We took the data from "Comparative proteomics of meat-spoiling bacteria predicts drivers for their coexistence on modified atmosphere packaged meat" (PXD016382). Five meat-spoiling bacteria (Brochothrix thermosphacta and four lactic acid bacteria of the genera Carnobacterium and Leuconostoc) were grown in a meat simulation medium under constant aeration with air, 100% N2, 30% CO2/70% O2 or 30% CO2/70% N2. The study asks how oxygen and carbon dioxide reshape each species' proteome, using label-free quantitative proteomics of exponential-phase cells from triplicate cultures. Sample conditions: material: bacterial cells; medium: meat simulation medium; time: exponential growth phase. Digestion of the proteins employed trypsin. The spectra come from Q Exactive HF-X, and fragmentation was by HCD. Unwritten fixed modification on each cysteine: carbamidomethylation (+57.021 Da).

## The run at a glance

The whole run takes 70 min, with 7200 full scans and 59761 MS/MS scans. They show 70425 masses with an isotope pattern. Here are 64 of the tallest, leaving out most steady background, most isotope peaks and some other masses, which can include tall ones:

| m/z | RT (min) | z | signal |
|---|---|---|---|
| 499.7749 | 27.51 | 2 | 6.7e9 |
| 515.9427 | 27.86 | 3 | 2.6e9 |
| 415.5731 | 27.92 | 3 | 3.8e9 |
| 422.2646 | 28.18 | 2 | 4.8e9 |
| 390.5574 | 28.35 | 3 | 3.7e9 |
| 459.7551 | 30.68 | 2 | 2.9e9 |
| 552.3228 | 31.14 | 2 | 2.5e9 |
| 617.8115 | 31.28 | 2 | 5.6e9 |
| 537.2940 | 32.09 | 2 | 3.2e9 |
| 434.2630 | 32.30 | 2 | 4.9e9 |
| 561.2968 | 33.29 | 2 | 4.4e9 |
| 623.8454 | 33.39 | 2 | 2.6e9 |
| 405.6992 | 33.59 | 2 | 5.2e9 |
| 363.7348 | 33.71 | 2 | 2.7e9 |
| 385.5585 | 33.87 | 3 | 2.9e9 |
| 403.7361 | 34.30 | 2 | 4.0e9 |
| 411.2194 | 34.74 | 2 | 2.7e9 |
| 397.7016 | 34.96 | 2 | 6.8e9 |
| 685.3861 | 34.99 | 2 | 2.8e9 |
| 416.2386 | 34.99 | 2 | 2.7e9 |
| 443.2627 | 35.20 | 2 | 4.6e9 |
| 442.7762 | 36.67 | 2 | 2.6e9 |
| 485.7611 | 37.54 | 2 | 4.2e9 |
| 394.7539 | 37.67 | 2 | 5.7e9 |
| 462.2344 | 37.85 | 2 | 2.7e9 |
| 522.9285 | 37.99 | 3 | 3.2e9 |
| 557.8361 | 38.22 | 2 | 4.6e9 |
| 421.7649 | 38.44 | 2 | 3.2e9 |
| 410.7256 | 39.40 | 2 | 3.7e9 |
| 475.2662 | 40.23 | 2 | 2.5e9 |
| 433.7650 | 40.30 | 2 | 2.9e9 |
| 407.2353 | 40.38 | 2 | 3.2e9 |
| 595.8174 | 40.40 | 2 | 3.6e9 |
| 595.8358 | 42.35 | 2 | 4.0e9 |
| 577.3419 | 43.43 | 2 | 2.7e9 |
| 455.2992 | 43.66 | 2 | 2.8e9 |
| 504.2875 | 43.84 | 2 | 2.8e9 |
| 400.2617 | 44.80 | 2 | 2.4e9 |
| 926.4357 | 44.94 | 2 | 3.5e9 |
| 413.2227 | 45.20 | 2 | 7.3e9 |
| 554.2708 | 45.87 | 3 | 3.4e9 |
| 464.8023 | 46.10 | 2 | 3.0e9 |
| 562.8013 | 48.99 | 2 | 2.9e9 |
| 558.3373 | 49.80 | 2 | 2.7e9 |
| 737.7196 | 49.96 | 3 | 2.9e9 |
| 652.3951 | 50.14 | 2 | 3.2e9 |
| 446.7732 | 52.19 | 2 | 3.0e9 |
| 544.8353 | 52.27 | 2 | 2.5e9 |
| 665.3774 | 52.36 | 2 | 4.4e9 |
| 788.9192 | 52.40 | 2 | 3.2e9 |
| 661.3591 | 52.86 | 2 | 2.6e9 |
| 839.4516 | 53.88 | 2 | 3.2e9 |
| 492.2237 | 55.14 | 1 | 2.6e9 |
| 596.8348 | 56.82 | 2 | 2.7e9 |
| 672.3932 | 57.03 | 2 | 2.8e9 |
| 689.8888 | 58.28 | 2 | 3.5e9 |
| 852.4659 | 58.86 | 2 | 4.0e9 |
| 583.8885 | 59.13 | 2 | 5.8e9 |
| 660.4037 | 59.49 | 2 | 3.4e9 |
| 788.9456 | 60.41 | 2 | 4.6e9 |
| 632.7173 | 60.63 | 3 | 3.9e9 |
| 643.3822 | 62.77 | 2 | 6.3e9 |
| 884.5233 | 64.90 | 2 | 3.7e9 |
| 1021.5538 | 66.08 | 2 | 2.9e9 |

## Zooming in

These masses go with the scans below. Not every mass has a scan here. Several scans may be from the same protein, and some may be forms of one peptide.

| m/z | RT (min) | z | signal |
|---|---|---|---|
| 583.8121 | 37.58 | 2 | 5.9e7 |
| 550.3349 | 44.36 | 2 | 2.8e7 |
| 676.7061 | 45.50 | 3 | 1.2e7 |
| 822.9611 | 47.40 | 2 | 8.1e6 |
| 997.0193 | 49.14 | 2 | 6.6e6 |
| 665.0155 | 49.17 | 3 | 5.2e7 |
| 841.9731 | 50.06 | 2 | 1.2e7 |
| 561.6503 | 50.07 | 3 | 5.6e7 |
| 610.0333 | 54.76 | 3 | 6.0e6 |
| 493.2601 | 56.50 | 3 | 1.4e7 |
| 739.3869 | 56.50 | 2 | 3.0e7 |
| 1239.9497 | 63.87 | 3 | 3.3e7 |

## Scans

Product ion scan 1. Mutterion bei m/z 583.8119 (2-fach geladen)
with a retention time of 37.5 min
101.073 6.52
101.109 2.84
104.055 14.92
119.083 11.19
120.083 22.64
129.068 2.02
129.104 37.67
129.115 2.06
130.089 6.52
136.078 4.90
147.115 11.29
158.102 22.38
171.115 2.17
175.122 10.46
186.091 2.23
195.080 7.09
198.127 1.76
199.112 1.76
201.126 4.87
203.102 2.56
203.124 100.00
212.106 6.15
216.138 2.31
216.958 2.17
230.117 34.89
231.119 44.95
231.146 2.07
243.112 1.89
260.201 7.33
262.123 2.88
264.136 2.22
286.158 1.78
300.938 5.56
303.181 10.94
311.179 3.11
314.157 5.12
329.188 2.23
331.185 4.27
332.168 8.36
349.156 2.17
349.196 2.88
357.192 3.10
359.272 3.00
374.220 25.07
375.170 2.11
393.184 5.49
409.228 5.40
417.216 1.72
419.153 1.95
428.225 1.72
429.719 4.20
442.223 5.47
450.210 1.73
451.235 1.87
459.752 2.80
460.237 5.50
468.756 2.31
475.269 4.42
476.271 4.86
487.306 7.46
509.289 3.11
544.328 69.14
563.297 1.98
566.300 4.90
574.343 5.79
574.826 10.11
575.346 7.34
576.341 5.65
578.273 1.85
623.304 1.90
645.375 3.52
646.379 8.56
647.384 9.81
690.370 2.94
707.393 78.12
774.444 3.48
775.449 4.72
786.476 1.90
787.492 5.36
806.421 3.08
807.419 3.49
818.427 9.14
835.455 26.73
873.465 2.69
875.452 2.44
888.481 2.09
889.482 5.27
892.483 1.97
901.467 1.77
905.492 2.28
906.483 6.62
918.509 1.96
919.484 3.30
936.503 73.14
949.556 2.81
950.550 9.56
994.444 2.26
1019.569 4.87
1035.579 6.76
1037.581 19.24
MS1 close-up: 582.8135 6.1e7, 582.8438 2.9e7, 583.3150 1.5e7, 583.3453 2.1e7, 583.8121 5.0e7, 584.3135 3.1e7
Best candidate: MVTQYGIAGAR (confidence 0.99)
Protein: NH(3)-dependent NAD(+) synthetase (nadE, A0A1D2LV42)
Explained peaks:
imm Q	101.073
imm M	104.055
internal AG	129.068
imm R	129.115
imm Y	136.078
internal GI	171.115
y1+	175.122
internal VT	201.126
a2+	203.124
internal TQ-H2O	212.106
internal TQ	230.117
b2+	231.119
y3-NH3+	286.158
y3+	303.181
b3-H2O+	314.157
internal VTQ	329.188
b3+	332.168
internal QYG	349.156
y4-NH3+	357.192
y4+	374.220
internal TQY-H2O	375.170
internal TQY	393.184
b4-H2O+	442.223
y9-H2O++	459.752
y9-NH3++	460.237
y9++	468.756
y5+	487.306
y10-H2O++	509.289
y6+	544.328
y7-NH3+	690.370
y7+	707.393
y8-NH3+	818.427
y8+	835.455
y9-NH3+	919.484
y9+	936.503
y10+	1035.579

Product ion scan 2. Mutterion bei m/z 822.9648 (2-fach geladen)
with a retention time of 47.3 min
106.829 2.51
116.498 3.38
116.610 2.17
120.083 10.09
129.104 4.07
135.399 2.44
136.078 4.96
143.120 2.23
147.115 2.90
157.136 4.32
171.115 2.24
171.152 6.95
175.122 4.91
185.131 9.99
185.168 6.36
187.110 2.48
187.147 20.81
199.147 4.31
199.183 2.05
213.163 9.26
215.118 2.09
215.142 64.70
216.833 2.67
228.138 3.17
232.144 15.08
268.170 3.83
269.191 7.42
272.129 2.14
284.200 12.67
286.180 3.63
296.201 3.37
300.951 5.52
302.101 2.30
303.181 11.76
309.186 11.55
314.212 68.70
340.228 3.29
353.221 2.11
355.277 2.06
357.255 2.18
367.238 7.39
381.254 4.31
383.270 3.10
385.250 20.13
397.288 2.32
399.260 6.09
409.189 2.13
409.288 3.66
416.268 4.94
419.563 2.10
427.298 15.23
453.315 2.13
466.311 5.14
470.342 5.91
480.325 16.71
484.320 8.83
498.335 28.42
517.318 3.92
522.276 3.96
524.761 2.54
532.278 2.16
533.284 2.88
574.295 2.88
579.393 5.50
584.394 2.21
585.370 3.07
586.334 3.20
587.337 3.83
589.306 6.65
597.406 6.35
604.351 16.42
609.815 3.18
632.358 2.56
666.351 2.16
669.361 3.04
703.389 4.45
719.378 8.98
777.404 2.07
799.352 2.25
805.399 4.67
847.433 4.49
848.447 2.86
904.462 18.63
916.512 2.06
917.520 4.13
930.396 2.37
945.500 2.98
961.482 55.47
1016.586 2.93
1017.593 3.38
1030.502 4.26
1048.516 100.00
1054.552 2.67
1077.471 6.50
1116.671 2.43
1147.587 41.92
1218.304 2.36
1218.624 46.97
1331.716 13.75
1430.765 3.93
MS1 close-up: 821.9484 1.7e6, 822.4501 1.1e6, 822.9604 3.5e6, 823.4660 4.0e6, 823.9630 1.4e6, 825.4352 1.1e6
Best candidate: TLVIAVSGGQDSTLAGR (confidence 0.99)
Protein: NH(3)-dependent NAD(+) synthetase (nadE, A0A1D2LV42)
Explained peaks:
internal AV-CO	143.120
internal IA-CO	157.136
internal AV	171.115
y1+	175.122
internal IA	185.131
internal LV-CO	185.168
internal VS	187.110
a2+	187.147
internal LV	213.163
y2-NH3+	215.118
b2+	215.142
y2+	232.144
internal TLA-H2O	268.170
internal VIA	284.200
internal TLA	286.180
b3-H2O+	296.201
y3+	303.181
b3+	314.212
internal VIAV	383.270
internal LVIA	397.288
b4-H2O+	409.288
y4+	416.268
b4+	427.298
a5+	470.342
b5-H2O+	480.325
b5+	498.335
y5+	517.318
y11++	524.761
y12++	574.295
b6-H2O+	579.393
y6-H2O+	586.334
b6+	597.406
y6+	604.351
y13++	609.815
y7+	719.378
y8+	847.433
y9+	904.462
y10+	961.482
y11-H2O+	1030.502
y11+	1048.516
y12+	1147.587
y13+	1218.624
y14+	1331.716

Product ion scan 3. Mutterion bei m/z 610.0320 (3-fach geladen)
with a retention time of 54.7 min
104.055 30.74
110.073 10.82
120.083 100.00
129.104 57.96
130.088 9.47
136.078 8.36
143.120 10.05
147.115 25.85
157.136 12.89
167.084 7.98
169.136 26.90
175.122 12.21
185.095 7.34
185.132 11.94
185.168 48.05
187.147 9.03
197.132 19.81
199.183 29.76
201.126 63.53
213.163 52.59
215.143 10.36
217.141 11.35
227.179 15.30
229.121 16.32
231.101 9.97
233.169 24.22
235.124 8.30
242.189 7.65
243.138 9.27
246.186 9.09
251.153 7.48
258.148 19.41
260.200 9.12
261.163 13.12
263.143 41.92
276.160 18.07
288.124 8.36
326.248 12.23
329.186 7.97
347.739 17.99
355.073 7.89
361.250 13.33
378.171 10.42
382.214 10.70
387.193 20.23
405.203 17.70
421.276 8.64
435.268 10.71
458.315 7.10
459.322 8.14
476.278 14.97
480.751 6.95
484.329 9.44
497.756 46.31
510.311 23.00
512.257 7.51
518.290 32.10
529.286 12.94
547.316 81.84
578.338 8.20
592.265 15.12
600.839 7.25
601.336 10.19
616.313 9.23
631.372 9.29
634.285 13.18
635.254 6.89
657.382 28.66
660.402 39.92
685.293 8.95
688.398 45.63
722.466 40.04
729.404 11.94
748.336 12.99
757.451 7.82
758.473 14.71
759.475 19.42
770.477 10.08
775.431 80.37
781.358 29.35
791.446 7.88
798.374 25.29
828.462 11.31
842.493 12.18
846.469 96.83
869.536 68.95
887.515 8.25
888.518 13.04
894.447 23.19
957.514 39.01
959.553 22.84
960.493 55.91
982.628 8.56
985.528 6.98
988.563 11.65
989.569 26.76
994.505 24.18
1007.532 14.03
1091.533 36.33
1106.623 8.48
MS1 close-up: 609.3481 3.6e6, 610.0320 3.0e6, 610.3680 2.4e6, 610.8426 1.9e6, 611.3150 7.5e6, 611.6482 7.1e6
Best candidate: VLKPNGLFIASGIIEEK (confidence 0.99)
Protein: Ribosomal protein L11 methyltransferase (prmA, A0A1D2L8J4)
Explained peaks:
imm F	120.083
y1-H2O+	129.104
y1-NH3+	130.088
y1+	147.115
a2+	185.168
b2+	213.163
y2-H2O+	258.148
y2+	276.160
internal IASG	329.186
internal PNGL	382.214
y3-H2O+	387.193
y3+	405.203
b8++	435.268
y4+	518.290
internal PNGLF	529.286
y5+	631.372
y6+	688.398
b7+	722.466
y7+	775.431
y8-H2O+	828.462
y8+	846.469
b8+	869.536
y9+	959.553
b9+	982.628
y10+	1106.623

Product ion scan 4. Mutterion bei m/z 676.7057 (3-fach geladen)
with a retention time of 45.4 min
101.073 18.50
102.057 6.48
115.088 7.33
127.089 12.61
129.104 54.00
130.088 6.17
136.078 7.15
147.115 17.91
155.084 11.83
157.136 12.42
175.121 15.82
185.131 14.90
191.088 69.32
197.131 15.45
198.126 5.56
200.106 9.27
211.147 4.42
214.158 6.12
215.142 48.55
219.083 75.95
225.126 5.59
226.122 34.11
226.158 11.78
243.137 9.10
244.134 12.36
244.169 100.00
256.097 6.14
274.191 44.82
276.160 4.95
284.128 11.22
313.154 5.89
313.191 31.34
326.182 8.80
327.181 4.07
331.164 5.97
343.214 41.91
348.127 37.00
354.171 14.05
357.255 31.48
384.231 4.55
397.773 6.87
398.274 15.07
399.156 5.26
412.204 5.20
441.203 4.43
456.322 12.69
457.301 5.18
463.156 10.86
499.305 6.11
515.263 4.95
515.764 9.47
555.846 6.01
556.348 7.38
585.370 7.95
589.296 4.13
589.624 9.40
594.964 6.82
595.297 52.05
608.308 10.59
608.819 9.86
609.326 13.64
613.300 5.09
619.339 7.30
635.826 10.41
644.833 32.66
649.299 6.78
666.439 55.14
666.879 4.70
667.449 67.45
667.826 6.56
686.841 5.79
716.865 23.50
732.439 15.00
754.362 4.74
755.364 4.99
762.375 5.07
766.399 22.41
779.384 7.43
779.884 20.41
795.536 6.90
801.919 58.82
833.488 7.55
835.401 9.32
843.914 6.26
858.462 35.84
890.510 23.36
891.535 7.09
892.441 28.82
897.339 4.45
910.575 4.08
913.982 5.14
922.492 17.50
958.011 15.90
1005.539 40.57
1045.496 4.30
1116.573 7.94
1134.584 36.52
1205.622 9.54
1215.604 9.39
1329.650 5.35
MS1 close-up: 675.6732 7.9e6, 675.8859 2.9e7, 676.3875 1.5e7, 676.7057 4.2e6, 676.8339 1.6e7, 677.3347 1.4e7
Best candidate: IAQIAVSELREETQADVR (confidence 0.99)
Protein: NH(3)-dependent NAD(+) synthetase (nadE, A0A1D2LV42)
Explained peaks:
imm Q	101.073
imm E	102.057
a2+	157.136
y1+	175.121
b2+	185.131
y2+	274.191
b3+	313.191
y12++	716.865
y13++	766.399
y14++	801.919
y15++	858.462
y16-NH3++	913.982
y16++	922.492
y17++	958.011

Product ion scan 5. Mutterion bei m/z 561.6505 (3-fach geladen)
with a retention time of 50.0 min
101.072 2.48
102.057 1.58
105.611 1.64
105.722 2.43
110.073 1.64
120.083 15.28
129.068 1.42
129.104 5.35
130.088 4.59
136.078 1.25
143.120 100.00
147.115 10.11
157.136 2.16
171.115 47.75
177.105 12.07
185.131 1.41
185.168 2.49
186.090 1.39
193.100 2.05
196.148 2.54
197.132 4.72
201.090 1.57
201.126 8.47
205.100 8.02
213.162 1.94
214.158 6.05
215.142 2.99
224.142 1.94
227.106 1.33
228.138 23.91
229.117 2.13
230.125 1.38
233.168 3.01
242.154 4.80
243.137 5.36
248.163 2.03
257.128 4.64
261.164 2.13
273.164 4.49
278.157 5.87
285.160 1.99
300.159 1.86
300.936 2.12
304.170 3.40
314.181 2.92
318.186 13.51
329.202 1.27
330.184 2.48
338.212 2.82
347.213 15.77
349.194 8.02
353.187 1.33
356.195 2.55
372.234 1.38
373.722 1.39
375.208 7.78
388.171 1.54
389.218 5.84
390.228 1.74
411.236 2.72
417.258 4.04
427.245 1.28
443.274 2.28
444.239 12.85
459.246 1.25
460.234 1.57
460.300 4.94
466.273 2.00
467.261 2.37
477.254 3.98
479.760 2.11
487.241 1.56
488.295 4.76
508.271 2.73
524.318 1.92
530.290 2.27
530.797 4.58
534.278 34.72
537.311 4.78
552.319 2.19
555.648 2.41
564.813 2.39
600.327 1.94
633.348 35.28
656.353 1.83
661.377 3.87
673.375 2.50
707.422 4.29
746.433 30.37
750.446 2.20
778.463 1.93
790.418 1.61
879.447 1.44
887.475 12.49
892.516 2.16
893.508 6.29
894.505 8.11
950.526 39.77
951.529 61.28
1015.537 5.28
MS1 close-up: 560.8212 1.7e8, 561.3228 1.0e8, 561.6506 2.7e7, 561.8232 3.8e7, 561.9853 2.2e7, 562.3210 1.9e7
Best candidate: QLLEALGAPEHLYTK (confidence 0.90)
Protein: NH(3)-dependent NAD(+) synthetase (nadE, A0A1D2LV42)
Explained peaks:
a1+	101.072
imm E	102.057
imm H	110.073
y1-H2O+	129.104
y1-NH3+	130.088
imm Y	136.078
y1+	147.115
a2+	214.158
b2-H2O+	224.142
b2+	242.154
y2+	248.163
b3-NH3+	338.212
y3+	411.236
y7++	444.239
b4-H2O+	466.273
b4-NH3+	467.261
y8++	479.760
y9++	508.271
y4+	524.318
b5-H2O+	537.311
parent-H2O+++	555.648
y10++	564.813
y11++	600.327
y5+	661.377
b7-H2O+	707.422
b8-H2O+	778.463
y6+	790.418
y7+	887.475
b9+	893.508
y9+	1015.537

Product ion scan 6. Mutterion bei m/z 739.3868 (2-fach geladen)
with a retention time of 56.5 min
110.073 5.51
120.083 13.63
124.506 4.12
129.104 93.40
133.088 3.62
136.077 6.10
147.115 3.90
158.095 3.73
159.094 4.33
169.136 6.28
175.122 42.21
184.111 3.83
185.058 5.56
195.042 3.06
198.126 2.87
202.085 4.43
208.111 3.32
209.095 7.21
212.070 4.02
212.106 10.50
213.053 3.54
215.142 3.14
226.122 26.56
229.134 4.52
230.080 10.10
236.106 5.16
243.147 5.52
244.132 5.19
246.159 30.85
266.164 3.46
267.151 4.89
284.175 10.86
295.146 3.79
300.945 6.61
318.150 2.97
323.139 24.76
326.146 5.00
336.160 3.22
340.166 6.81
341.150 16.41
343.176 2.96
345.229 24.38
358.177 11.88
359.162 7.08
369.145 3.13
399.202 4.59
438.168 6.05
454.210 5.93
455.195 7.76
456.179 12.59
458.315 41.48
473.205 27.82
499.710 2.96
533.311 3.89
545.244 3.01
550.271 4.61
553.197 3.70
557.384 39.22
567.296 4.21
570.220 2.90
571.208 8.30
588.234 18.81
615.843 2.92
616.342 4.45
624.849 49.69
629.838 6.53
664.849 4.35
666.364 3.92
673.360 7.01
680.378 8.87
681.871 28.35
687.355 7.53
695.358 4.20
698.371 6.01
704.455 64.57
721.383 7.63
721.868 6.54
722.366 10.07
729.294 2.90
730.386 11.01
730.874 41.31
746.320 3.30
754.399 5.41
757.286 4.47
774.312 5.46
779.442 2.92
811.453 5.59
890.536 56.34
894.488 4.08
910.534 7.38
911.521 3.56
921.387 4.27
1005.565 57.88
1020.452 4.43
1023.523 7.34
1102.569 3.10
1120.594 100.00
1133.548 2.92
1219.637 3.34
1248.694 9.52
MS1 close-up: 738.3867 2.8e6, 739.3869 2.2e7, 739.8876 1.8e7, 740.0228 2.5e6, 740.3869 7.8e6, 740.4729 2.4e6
Best candidate: DNKDDWFVLVAR (confidence 0.99)
Protein: Ribosomal protein L11 methyltransferase (prmA, A0A1D2L8J4)
Explained peaks:
imm F	120.083
y1-NH3+	158.095
imm W	159.094
y1+	175.122
a2+	202.085
b2-H2O+	212.070
b2-NH3+	213.053
y2-NH3+	229.134
b2+	230.080
internal NK	243.147
internal KD	244.132
y2+	246.159
b3-H2O+	340.166
b3-NH3+	341.150
y3+	345.229
b3+	358.177
internal KDD	359.162
b4-H2O+	455.195
b4-NH3+	456.179
y4+	458.315
b4+	473.205
internal KDDW	545.244
y5+	557.384
b5-H2O+	570.220
b5-NH3+	571.208
b5+	588.234
y10-H2O++	615.843
y10-NH3++	616.342
y10++	624.849
y11-NH3++	673.360
y11++	681.871
y6+	704.455
parent-H2O++	730.386
parent-NH3++	730.874
a6+	746.320
b6-NH3+	757.286
b6+	774.312
y7+	890.536
b7+	921.387
y8+	1005.565
b8+	1020.452
y9+	1120.594
b9+	1133.548
y10+	1248.694

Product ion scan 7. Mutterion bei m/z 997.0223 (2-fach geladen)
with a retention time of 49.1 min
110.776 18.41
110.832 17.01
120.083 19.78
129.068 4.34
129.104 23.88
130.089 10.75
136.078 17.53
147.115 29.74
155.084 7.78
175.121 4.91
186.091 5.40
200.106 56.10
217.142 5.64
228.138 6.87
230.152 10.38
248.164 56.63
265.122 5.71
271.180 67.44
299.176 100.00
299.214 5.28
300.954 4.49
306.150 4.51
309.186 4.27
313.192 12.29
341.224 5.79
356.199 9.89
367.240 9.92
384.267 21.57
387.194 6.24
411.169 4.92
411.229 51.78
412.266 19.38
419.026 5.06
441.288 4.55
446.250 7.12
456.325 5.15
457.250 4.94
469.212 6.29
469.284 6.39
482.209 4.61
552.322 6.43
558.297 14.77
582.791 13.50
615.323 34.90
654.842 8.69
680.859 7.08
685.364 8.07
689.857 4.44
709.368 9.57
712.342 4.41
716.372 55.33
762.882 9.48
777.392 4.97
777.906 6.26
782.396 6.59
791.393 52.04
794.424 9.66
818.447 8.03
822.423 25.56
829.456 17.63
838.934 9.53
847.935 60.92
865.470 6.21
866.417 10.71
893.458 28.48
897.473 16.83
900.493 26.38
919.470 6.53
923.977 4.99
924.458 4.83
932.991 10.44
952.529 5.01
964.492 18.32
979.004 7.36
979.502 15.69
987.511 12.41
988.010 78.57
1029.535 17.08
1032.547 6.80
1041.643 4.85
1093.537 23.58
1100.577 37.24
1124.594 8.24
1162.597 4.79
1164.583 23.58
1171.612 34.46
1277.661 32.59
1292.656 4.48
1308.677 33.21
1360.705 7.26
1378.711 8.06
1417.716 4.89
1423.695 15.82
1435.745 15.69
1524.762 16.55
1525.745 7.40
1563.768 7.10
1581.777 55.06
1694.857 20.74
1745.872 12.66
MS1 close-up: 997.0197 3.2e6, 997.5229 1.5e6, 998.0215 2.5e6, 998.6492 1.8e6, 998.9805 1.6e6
Best candidate: AGAVIGTDHAAEAITGFYTK (confidence 0.99)
Protein: NH(3)-dependent NAD(+) synthetase (nadE, A0A1D2LV42)
Explained peaks:
imm F	120.083
b2+	129.068
y1-H2O+	129.104
y1-NH3+	130.089
imm Y	136.078
y1+	147.115
b3+	200.106
internal GAV	228.138
y2-H2O+	230.152
y2+	248.164
internal YT	265.122
a4+	271.180
b4+	299.176
internal TGF	306.150
internal GAVI	341.224
a5+	384.267
internal IGTD	387.194
internal GTDH	411.169
y3+	411.229
b5+	412.266
a6+	441.288
internal TGFY	469.212
b6+	469.284
b7-H2O+	552.322
y4+	558.297
b13++	582.791
y5+	615.323
y12++	654.842
b15-H2O++	680.859
b8+	685.364
b15++	689.857
b16-H2O++	709.368
y6+	716.372
y14++	762.882
y15-H2O++	782.396
y15++	791.393
a9+	794.424
b9+	822.423
y7+	829.456
y16-H2O++	838.934
y16++	847.935
a10+	865.470
b10+	893.458
y17++	897.473
y8+	900.493
y18-H2O++	923.977
y18++	932.991
b11+	964.492
parent-H2O++	988.010
y9+	1029.535
b12+	1093.537
y10+	1100.577
b13+	1164.583
y11+	1171.612
b14+	1277.661
y12+	1308.677
b15-H2O+	1360.705
b15+	1378.711
b16-H2O+	1417.716
y13+	1423.695
b16+	1435.745
y14+	1524.762
y15-H2O+	1563.768
y15+	1581.777
y16+	1694.857
b18+	1745.872

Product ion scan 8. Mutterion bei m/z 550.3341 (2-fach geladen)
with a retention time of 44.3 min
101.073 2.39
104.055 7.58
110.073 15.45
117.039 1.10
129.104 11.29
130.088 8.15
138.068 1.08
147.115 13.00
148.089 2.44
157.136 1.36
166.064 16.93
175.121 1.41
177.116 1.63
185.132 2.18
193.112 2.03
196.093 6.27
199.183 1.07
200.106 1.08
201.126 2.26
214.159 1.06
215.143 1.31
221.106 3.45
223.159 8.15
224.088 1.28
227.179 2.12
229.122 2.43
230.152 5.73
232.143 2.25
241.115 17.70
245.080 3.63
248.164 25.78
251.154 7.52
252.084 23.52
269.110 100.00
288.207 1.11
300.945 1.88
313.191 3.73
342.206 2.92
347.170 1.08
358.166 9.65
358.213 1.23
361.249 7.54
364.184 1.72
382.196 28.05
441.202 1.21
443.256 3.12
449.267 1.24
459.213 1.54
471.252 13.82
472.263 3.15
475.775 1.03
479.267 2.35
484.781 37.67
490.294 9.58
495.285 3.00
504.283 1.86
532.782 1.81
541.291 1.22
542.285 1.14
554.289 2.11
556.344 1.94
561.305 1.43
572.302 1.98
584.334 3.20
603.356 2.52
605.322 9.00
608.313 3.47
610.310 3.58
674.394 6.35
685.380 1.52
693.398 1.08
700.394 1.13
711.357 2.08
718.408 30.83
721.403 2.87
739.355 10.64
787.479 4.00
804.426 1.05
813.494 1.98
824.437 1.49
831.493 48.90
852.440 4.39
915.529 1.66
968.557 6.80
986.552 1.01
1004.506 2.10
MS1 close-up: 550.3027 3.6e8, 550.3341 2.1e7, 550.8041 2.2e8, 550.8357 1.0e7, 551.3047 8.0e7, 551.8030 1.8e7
Relative to scan 4, the neutral mass is about 928.44 Da lighter. The peaks in common include scan 4's b2+, b3+ and y1+.
Best candidate: IAQIAVSELR (confidence 0.90)
Protein: NH(3)-dependent NAD(+) synthetase (nadE, A0A1D2LV42)
Explained peaks:
imm Q	101.073
a2+	157.136
y1+	175.121
b2+	185.132
y2+	288.207
b3+	313.191
y8-H2O++	449.267
y9-H2O++	484.781
y4+	504.283
y5+	603.356
y6+	674.394
y7+	787.479
y8+	915.529
y9-H2O+	968.557
Probably mixed in: MHILDEITK, charge 2, m/z 550.30; its peaks: y1+ 147.115, y2+ 248.164, b2+ 269.110, y3+ 361.249, b3+ 382.196, y4+ 490.294, b4+ 495.285, y5+ 605.322, b5+ 610.310, y6+ 718.408, b6+ 739.355, y7+ 831.493, b7+ 852.440

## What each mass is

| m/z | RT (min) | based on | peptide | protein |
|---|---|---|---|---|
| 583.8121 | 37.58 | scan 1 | MVTQYGIAGAR | nadE |
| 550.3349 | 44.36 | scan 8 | IAQIAVSELR | nadE |
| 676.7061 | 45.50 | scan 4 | IAQIAVSELREETQADVR | nadE |
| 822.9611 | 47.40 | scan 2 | TLVIAVSGGQDSTLAGR | nadE |
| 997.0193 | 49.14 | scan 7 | AGAVIGTDHAAEAITGFYTK | nadE |
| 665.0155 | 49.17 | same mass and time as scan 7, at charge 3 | AGAVIGTDHAAEAITGFYTK | nadE |
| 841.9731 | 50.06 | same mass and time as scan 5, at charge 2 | QLLEALGAPEHLYTK | nadE |
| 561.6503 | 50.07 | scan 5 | QLLEALGAPEHLYTK | nadE |
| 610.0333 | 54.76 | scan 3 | VLKPNGLFIASGIIEEK | prmA |
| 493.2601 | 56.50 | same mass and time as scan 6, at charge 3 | DNKDDWFVLVAR | prmA |
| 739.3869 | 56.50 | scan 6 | DNKDDWFVLVAR | prmA |
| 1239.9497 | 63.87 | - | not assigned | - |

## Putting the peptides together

- Scans 1, 2, 4, 5, 7 and 8: 6 peptides of NH(3)-dependent NAD(+) synthetase (nadE, A0A1D2LV42). These scans cover residues 42-76, 142-172 and 193-207 of its 274 residues.
- Scans 3 and 6: 2 peptides of Ribosomal protein L11 methyltransferase (prmA, A0A1D2L8J4). These scans cover residues 264-280 and 299-310 of its 313 residues.